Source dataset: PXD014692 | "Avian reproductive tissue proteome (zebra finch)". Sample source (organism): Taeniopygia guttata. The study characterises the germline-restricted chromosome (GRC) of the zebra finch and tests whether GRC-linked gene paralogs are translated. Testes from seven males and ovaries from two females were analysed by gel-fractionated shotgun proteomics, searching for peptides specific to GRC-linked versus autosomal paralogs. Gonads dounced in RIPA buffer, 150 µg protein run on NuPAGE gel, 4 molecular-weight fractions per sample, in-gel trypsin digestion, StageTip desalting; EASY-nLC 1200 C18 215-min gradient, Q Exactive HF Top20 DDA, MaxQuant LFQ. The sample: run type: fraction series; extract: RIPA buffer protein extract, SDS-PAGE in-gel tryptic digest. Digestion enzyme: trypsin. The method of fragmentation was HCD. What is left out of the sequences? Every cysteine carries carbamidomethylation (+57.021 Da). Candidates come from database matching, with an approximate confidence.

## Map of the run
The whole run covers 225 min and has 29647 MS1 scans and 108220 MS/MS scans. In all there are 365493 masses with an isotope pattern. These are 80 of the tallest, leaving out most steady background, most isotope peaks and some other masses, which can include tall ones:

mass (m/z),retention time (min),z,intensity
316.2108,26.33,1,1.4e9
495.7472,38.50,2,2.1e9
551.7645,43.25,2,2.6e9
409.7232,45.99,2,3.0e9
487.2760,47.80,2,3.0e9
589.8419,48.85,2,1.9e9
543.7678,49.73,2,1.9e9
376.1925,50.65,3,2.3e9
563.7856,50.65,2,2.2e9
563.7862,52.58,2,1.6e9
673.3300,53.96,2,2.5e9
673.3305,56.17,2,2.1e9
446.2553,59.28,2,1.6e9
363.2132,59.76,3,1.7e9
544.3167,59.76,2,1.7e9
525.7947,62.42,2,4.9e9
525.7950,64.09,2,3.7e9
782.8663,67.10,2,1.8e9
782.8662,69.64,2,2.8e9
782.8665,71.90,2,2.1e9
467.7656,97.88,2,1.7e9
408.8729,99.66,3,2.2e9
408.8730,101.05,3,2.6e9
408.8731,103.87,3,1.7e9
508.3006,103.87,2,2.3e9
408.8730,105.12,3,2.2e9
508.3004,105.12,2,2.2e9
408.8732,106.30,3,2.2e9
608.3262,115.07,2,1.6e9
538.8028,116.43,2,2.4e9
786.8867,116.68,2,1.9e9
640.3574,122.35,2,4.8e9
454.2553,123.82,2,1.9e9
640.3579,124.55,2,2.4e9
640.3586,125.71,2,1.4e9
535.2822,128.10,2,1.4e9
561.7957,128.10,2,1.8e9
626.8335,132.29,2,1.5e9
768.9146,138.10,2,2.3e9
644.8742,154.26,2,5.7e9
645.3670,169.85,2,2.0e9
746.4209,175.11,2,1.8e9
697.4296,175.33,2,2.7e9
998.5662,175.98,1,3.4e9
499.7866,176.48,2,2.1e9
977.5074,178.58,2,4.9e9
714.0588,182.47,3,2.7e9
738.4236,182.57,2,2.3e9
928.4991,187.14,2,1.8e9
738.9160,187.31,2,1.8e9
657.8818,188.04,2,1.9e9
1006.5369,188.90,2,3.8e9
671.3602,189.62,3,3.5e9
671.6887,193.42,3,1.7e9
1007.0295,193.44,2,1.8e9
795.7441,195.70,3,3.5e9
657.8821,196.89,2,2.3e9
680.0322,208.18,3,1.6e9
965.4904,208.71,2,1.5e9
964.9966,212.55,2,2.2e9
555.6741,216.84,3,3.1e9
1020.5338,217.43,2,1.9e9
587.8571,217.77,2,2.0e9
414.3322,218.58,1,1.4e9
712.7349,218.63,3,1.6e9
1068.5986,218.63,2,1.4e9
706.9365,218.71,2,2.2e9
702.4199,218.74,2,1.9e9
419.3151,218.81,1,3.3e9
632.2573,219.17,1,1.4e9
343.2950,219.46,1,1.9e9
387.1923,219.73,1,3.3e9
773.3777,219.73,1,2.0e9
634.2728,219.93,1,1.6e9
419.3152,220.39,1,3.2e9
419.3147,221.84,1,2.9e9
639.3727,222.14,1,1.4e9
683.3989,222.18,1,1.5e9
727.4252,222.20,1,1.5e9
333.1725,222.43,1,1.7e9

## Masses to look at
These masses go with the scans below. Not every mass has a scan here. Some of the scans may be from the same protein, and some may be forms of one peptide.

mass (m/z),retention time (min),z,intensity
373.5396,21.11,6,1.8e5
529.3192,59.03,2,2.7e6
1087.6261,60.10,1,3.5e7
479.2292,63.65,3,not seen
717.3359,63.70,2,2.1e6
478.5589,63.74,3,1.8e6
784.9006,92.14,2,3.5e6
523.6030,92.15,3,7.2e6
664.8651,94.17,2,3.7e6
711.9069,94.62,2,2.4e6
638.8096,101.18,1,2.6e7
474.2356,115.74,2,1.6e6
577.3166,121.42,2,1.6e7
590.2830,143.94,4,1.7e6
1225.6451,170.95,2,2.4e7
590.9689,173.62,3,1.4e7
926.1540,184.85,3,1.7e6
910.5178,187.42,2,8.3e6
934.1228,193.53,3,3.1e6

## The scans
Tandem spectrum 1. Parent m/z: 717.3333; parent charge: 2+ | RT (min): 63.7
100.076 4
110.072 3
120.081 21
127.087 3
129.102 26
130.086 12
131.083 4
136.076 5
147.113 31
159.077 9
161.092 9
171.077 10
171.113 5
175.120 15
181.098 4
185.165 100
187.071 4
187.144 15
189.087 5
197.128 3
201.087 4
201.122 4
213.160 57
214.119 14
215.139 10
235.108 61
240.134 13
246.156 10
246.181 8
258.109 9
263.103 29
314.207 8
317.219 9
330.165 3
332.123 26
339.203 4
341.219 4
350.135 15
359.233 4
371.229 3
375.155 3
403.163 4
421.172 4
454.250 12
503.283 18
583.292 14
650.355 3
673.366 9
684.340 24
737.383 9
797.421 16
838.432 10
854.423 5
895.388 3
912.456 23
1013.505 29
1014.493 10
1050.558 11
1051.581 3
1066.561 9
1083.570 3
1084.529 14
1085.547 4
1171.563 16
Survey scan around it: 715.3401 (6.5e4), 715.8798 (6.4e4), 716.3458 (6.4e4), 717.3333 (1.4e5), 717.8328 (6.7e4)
Peptide call: DFSATDLTEHAAR
Confidence: 0.99
From: Acetyl-CoA acyltransferase 2 (ACAA2, H0YP61)
Interpreted peaks: imm. H (110.072), imm. F (120.081), y1 (175.120), a2 (235.108), y2 (246.156), b2 (263.103), internal TDL (330.165), b3-H2O (332.123), b3 (350.135), b4-H2O (403.163), b4 (421.172), y4 (454.250), y5 (583.292), y6 (684.340), y7 (797.421), y8 (912.456), y9 (1013.505), y10 (1084.529), y11 (1171.563)

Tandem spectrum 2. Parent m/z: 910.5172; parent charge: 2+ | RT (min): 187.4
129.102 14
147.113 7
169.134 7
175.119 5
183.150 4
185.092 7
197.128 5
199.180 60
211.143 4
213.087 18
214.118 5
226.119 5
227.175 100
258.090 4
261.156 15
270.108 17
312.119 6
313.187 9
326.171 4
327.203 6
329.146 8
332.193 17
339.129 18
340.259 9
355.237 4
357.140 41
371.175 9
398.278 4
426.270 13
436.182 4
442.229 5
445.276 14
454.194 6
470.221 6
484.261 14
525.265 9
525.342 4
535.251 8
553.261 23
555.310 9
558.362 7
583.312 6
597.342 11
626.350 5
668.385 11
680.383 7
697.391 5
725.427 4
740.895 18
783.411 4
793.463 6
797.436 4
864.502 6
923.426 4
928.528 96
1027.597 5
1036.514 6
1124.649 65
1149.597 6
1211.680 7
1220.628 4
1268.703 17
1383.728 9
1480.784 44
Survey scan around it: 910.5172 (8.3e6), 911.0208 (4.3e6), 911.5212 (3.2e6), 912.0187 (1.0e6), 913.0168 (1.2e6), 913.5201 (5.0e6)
Peptide call: LLLPDGSPVPCLLLANK
Confidence: 0.99
From: Ras-related protein Rab (RAB29, A0A674GI69)
Interpreted peaks: y1-H2O (129.102), y1 (147.113), internal PV-CO (169.134), internal LP-CO (183.150), internal SP (185.092), internal PV (197.128), a2 (199.180), internal LP (211.143), internal PD (213.087), b2 (227.175), internal PC (258.090), y2 (261.156), internal PDG (270.108), internal LPD (326.171), y3 (332.193), b3 (340.259), internal PDGS (357.140), internal PCL (371.175), y4 (445.276), internal PDGSP (454.194), internal PCLL (484.261), internal PDGSPV (553.261), y5 (558.362), y11-H2O++ (597.342), internal PVPCLL (680.383), y14++ (740.895), y15++ (797.436), y8 (928.528), y9 (1027.597), y10 (1124.649), b11 (1149.597), y11 (1211.680), y12 (1268.703), y13 (1383.728), y14 (1480.784)

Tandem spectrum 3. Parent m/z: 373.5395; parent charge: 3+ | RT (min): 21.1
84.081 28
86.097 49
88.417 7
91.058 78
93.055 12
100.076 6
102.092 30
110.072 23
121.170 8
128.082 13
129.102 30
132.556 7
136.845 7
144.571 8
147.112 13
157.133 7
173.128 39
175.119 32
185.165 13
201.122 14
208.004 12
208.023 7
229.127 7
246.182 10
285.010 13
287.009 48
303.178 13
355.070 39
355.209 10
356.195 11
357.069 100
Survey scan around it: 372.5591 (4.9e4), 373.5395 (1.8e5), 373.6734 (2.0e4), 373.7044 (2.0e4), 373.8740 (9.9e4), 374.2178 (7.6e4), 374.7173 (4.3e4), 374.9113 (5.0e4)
Peptide call: unknown

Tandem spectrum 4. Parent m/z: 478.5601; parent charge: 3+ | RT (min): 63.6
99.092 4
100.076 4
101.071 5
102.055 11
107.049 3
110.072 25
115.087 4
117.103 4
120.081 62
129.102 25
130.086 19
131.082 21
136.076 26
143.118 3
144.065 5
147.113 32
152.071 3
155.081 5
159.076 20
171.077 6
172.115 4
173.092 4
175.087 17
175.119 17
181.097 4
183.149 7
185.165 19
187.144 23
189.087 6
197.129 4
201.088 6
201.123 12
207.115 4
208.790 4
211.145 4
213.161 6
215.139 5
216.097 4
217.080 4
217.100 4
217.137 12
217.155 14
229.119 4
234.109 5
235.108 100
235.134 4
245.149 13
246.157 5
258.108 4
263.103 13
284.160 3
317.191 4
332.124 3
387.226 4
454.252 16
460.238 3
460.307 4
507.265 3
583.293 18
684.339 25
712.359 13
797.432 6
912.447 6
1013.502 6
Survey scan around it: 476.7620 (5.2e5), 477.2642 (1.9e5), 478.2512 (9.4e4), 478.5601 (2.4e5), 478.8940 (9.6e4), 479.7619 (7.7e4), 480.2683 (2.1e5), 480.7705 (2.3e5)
Same neutral mass as scan 1, at another charge and at about the same time. Recurring here: that scan's y1, y2, y4, y5, y6, y7, y8 and y9.
Peptide call: DFSATDLTEHAAR
Confidence: 0.99
From: Acetyl-CoA acyltransferase 2 (ACAA2, H0YP61)
Interpreted peaks: imm. E (102.055), imm. H (110.072), imm. F (120.081), internal SA-CO (131.082), internal AT-H2O (155.081), internal SA (159.076), internal AT (173.092), y1 (175.119), internal LT-CO (187.144), internal TD-CO (189.087), internal LT-H2O (197.129), internal DL-CO (201.123), internal LT (215.139), internal TD (217.080), internal DL (229.119), a2 (235.108), y2 (246.157), b2 (263.103), y3 (317.191), b3-H2O (332.124), y4 (454.252), y5 (583.293), y6 (684.339), y7 (797.432), y8 (912.447), y9 (1013.502)

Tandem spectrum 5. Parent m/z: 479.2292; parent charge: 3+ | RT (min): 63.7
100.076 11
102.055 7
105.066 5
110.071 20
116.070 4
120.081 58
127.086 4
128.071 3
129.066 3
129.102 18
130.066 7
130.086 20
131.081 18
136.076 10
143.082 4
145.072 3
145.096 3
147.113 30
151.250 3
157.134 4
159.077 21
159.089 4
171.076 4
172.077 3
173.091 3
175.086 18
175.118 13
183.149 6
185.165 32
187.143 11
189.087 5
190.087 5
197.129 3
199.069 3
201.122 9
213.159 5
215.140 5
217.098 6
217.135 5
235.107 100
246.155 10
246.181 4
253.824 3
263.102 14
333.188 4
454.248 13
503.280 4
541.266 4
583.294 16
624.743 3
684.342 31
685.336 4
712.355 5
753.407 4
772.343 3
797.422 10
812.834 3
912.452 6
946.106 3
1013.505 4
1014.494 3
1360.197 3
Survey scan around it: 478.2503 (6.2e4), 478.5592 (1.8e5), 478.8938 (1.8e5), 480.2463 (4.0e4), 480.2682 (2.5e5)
Peptide call: DFSATDLTEHAAR isolated at M+2
Confidence: 0.99
From: Acetyl-CoA acyltransferase 2 (ACAA2, H0YP61)
Interpreted peaks: imm. E (102.055), imm. H (110.071), imm. F (120.081), internal SA-CO (131.081), internal AA (143.082), internal AT-CO (145.096), internal SA (159.077), internal AT (173.091), y1 (175.118), internal LT-CO (187.143), internal LT-H2O (197.129), internal LT (215.140), a2 (235.107), y2 (246.155), b2 (263.102), y4 (454.248), y5 (583.294), y6 (684.342), y7 (797.422), y8 (912.452), y9 (1013.505)

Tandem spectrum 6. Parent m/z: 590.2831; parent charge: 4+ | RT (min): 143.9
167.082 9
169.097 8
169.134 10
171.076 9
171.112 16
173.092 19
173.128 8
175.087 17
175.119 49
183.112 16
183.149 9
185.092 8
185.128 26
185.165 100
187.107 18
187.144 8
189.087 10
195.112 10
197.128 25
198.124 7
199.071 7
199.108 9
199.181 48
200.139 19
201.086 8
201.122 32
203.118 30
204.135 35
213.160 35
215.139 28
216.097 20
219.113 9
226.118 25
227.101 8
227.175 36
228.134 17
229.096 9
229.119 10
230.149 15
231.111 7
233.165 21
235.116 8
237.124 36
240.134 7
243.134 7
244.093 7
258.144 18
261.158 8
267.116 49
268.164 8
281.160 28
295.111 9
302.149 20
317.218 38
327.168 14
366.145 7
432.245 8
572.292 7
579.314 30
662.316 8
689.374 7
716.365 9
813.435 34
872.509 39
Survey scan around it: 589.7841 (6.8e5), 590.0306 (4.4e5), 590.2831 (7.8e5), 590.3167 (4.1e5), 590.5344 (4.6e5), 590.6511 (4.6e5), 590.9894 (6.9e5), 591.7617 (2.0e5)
Peptide call: unidentified

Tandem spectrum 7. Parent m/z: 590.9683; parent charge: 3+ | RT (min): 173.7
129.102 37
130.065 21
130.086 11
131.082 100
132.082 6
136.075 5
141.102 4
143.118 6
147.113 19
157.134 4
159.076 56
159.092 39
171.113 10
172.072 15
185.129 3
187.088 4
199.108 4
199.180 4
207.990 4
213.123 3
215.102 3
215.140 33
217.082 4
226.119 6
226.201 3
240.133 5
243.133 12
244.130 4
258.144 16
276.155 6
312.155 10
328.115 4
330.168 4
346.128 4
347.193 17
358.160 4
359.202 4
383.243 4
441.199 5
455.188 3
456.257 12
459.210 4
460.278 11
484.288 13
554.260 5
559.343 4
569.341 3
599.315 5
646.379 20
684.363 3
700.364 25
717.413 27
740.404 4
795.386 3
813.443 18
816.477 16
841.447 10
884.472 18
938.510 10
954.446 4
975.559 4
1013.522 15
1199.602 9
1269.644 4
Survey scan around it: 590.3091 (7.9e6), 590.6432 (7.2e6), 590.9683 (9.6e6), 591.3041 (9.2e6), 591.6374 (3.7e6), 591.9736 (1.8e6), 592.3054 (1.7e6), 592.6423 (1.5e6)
Peptide call: LEDTLWEALTDTHVK
Confidence: 0.99
From: Acetyl-CoA acyltransferase 2 (ACAA2, H0YP61)
Interpreted peaks: y1-H2O (129.102), y1-NH3 (130.086), y1 (147.113), imm. W (159.092), a2 (215.140), b2 (243.133), a3 (330.168), b3 (358.160), y3 (383.243), b4-H2O (441.199), internal TDTH (455.188), b4 (459.210), y4 (484.288), y5 (599.315), y6 (700.364), y7 (813.443), y8 (884.472), y9 (1013.522), y10 (1199.602)
Looks chimeric with: GNIPTYVINLDLPPSR [z=3] - b2 (172.072), y3 (359.202), y4 (456.257), y5 (569.341), y6 (684.363)

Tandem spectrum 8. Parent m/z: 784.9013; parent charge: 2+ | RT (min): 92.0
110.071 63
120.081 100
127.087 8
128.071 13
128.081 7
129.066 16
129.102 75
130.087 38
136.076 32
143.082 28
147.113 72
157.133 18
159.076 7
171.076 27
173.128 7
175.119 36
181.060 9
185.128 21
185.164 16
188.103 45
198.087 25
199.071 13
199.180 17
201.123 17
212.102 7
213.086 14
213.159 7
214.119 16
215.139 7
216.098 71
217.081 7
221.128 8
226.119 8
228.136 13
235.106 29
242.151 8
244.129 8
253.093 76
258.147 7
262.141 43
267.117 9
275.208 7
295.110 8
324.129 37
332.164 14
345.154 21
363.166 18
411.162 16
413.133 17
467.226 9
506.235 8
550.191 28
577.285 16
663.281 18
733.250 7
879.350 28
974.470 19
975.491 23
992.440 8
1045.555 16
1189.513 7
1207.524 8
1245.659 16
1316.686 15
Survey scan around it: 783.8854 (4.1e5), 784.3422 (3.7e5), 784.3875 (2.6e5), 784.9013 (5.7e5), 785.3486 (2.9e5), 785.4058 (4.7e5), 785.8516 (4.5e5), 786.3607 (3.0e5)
Peptide call: DHASIQINISEVDK
Confidence: 0.99
From: 40S ribosomal protein S21 (B5FYM5)
Interpreted peaks: imm. H (110.071), y1-H2O (129.102), y1-NH3 (130.087), y1 (147.113), y2-H2O (244.129), b2 (253.093), y2 (262.141), b3 (324.129), b4 (411.162), b5-H2O (506.235), y5 (577.285), b9-NH3 (975.491), y9 (1045.555), y11 (1245.659), y12 (1316.686)

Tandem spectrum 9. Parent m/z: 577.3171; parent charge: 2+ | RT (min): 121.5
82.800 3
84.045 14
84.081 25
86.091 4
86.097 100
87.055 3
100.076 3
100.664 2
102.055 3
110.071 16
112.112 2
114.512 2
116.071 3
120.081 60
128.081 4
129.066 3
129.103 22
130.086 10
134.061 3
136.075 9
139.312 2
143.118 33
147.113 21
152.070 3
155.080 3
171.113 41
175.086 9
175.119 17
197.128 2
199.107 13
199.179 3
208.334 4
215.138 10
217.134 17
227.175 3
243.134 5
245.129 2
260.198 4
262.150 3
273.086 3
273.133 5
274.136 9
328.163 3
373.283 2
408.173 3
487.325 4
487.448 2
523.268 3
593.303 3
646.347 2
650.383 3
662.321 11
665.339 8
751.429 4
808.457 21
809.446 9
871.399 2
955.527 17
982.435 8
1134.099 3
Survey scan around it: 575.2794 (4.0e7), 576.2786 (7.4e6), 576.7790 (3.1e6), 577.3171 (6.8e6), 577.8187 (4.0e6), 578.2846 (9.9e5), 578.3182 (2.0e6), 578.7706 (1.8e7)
Peptide call: TPFGTYGGLLK
Confidence: 0.99
From: Acetyl-CoA acyltransferase 2 (ACAA2, H0YP61)
Interpreted peaks: imm. K-NH3 (84.081), imm. L/I (86.097), imm. F (120.081), y1-H2O (129.103), y1-NH3 (130.086), imm. Y (136.075), y1 (147.113), a2 (171.113), b2 (199.107), internal LL-CO (199.179), internal PF-CO (217.134), internal LL (227.175), internal PF (245.129), y2 (260.198), b3-H2O (328.163), y3 (373.283), y5 (487.325), y6 (650.383), y7 (751.429), y8 (808.457), y9 (955.527)

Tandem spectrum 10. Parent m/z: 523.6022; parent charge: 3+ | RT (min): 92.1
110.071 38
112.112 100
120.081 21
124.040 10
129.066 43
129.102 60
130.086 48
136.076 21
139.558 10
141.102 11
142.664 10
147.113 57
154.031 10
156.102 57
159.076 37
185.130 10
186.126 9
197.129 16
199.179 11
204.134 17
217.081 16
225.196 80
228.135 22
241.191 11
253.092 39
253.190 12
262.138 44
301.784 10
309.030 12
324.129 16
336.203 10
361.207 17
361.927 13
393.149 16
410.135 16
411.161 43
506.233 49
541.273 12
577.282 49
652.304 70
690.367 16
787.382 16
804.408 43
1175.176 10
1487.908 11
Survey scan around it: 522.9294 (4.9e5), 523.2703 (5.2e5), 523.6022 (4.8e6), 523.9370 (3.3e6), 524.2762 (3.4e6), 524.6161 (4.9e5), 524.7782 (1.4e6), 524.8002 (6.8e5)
Same neutral mass as scan 8, at another charge and at about the same time. Shared peaks include that scan's b2, b3, b4, y1, y2 and y5.
Peptide call: DHASIQINISEVDK
Confidence: 0.99
From: 40S ribosomal protein S21 (B5FYM5)
Interpreted peaks: imm. H (110.071), y1-H2O (129.102), y1-NH3 (130.086), y1 (147.113), internal AS (159.076), internal SE (217.081), internal IN (228.135), b2 (253.092), y2 (262.138), b3 (324.129), y3 (361.207), b4-H2O (393.149), b4 (411.161), b5-H2O (506.233), y5 (577.282), b6 (652.304), y6 (690.367), y7-NH3 (787.382), y7 (804.408)

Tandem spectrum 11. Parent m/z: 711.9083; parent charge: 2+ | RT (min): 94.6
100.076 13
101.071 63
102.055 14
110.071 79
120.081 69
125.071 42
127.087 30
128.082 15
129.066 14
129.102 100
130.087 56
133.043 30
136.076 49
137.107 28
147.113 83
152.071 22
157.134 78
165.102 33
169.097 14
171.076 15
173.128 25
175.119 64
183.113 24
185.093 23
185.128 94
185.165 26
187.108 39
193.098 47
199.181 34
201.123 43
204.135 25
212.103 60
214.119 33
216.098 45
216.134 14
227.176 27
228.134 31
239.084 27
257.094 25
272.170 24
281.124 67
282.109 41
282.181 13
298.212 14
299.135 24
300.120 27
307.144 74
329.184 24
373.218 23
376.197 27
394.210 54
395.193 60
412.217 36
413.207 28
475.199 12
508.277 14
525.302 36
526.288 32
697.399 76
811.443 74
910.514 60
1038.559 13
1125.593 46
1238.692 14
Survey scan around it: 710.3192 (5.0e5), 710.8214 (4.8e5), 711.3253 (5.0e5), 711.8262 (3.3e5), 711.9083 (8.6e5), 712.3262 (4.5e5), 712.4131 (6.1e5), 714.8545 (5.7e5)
Peptide call: AILSQVNPNLTPR
Confidence: 0.99
From: Zygote arrest 1 (ZAR1, A0A674GJ17)
Interpreted peaks: imm. Q (101.071), a2 (157.134), y1 (175.119), b2 (185.128), y2 (272.170), b3 (298.212), internal LSQ (329.184), y3 (373.218), y6 (697.399), y7 (811.443), y8 (910.514), y9 (1038.559), y10 (1125.593), y11 (1238.692)

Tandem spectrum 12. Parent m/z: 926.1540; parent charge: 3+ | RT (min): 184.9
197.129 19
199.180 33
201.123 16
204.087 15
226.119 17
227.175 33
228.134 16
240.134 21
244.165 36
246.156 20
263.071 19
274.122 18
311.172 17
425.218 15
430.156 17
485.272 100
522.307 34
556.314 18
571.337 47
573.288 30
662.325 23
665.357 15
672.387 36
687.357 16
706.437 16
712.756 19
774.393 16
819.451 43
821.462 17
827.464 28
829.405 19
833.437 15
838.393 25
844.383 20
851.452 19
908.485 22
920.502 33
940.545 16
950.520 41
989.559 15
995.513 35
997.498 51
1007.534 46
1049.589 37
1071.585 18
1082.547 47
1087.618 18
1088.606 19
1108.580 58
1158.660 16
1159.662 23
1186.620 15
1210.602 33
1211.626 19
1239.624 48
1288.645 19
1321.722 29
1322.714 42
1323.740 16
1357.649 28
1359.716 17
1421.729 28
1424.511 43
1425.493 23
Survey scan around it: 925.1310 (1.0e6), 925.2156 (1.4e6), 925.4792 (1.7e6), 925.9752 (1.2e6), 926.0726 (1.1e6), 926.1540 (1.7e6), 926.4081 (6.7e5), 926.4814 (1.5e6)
Peptide call: VPPEIIDSVVVGNVM[+15.9949]QSSSDAIYIAR isolated at M+1
Confidence: 0.95
From: Acetyl-CoA acyltransferase 2 (ACAA2, H0YP61)
Interpreted peaks: b2 (197.129), y2 (246.156), y4 (522.307), y7 (821.462), b8-H2O (833.437), b8 (851.452), y8 (908.485), b9 (950.520), y9 (995.513), y19-H2O++ (997.498), b10 (1049.589), y10 (1082.547), y11 (1210.602), y12 (1357.649)

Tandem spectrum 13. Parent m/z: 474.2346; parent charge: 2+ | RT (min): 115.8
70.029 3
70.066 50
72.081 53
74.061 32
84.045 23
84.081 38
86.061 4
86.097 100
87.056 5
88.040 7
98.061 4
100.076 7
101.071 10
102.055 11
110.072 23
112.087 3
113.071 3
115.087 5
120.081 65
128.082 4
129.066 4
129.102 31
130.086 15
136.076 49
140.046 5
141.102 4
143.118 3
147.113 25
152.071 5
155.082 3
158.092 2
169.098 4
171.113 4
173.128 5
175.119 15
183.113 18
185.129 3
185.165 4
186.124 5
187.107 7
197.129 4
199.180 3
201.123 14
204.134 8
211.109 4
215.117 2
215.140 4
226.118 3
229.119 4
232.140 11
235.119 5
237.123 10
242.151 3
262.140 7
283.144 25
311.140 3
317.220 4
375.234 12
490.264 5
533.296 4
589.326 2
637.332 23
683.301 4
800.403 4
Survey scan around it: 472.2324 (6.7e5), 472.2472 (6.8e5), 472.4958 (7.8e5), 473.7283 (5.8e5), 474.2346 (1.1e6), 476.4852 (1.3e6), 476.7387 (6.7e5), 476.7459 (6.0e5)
Peptide call: FYFDLSR
Confidence: 0.70
From: Vasoactive intestinal peptide (VIP, H0ZLR0), if the peptide is right
Interpreted peaks: imm. L/I (86.097), imm. D (88.040), imm. R-NH3 (112.087), imm. F (120.081), imm. Y (136.076), y1-NH3 (158.092), y1 (175.119), y4-NH3++ (237.123), a2 (283.144), b2 (311.140), y3 (375.234), y4 (490.264), y5 (637.332), y6 (800.403)

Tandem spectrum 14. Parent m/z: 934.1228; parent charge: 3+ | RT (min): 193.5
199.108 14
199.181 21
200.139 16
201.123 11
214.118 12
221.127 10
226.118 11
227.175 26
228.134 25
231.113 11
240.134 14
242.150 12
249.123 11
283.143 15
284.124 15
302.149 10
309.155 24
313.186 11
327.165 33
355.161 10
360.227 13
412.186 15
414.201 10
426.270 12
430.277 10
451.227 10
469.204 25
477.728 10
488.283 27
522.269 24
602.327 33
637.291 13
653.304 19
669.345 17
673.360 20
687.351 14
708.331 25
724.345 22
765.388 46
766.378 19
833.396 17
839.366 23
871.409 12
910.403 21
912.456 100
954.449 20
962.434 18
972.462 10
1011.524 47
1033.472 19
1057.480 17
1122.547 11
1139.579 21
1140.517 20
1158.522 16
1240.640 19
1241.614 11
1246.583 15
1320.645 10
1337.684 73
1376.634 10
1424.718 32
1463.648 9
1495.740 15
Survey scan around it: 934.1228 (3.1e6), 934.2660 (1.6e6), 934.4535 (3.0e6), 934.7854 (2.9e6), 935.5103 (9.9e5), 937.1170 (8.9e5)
Peptide call: ILQMMPQLSPTPSM[+15.9949]M[+15.9949]PSPNAHAGGFK
Confidence: 0.30
Also possible: DTADGTFLVRDASTKM[+15.9949]HGDYTLTLR - 0.05
More than one sequence is compatible with the scan.
From: Transcription factor 20 (TCF20, A0A674GFP7), if the peptide is right
Interpreted peaks, assuming the first: a2 (199.181), b2 (227.175), y5++ (240.134), y7 (687.351), b10-NH3 (1122.547), b10 (1139.579), b11 (1240.640), b12-NH3 (1320.645), b12 (1337.684), y13 (1376.634), b13 (1424.718), y14 (1463.648)

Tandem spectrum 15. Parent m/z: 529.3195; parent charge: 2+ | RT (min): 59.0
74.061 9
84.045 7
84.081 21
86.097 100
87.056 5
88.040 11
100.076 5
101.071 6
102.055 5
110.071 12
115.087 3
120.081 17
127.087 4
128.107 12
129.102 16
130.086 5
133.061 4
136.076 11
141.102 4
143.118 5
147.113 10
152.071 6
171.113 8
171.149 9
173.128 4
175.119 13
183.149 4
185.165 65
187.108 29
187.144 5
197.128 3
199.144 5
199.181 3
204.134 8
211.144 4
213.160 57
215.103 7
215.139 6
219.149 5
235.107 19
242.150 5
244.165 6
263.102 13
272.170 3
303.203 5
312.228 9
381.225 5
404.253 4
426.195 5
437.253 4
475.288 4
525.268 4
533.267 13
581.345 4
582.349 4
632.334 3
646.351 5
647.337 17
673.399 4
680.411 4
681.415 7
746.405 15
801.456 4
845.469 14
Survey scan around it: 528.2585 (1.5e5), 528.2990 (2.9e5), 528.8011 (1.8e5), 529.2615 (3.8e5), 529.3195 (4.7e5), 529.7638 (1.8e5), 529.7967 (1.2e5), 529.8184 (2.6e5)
Peptide call: VLVVGDATVGK
Confidence: 0.90
From: Ras-related protein Rab (RAB29, A0A674GI69)
Interpreted peaks: imm. T (74.061), imm. K-NH3 (84.081), imm. L/I (86.097), imm. D (88.040), y1-H2O (129.102), y1-NH3 (130.086), y1 (147.113), internal VV-CO (171.149), a2 (185.165), y2-NH3 (187.108), internal VV (199.144), y2 (204.134), b2 (213.160), y3 (303.203), b3 (312.228), y4 (404.253), y5 (475.288), y7 (647.337), y8 (746.405), y9 (845.469)

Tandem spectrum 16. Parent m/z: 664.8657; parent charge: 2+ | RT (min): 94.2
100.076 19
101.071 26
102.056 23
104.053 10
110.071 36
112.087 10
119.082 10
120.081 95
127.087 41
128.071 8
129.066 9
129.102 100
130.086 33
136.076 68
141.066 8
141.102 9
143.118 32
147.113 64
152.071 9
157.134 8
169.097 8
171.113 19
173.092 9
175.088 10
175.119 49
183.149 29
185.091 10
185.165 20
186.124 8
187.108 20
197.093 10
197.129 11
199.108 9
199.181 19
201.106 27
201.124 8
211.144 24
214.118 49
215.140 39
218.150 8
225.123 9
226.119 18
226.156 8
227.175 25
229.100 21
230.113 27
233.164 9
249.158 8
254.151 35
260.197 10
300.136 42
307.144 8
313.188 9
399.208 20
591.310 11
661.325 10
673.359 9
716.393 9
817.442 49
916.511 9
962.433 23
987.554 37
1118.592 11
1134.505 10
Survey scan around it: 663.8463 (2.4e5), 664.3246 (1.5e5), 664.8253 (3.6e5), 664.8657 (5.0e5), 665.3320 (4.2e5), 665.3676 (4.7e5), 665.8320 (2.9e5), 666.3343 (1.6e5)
Peptide call: IPMAVTAENLAAK
Confidence: 0.99
From: Acetyl-CoA acyltransferase 2 (ACAA2, H0YP61)
Interpreted peaks: imm. E (102.056), imm. M (104.053), y1-H2O (129.102), y1-NH3 (130.086), y1 (147.113), a2 (183.149), y2-NH3 (201.124), b2 (211.144), y2 (218.150), internal PMA (300.136), internal PMAV (399.208), y7 (716.393), y8 (817.442), y9 (916.511), y10 (987.554), y11 (1118.592)

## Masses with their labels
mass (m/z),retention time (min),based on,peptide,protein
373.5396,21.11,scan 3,no label,-
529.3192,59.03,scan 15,VLVVGDATVGK,RAB29
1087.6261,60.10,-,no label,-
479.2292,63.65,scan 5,DFSATDLTEHAAR isolated at M+2,ACAA2
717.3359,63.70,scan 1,DFSATDLTEHAAR,ACAA2
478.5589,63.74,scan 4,DFSATDLTEHAAR,ACAA2
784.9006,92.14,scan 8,DHASIQINISEVDK,40S ribosomal protein S21 (B5FYM5)
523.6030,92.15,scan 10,DHASIQINISEVDK,40S ribosomal protein S21 (B5FYM5)
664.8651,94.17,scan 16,IPMAVTAENLAAK,ACAA2
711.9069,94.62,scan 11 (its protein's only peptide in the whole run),AILSQVNPNLTPR,ZAR1 (rests on one peptide)
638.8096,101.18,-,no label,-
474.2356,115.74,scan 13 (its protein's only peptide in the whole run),FYFDLSR (uncertain),"VIP, if the peptide is right (rests on one peptide)"
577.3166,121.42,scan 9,TPFGTYGGLLK,ACAA2
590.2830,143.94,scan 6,no label,-
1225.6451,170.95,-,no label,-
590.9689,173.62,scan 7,LEDTLWEALTDTHVK,ACAA2
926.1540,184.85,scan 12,VPPEIIDSVVVGNVM[+15.9949]QSSSDAIYIAR isolated at M+1,ACAA2
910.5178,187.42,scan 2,LLLPDGSPVPCLLLANK,RAB29
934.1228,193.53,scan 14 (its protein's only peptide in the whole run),ILQMMPQLSPTPSM[+15.9949]M[+15.9949]PSPNAHAGGFK (only a guess),"TCF20, if the peptide is right (rests on one peptide)"

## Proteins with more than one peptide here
- Scans 1, 4, 5, 7, 9, 12 and 16: 5 peptides of Acetyl-CoA acyltransferase 2 (ACAA2, H0YP61). These scans cover residues 34-57, 65-90 and 163-190 of its 416 residues.
- Scans 2 and 15: 2 peptides of Ras-related protein Rab (RAB29, A0A674GI69). These scans cover residues 10-20 and 110-126 of its 205 residues.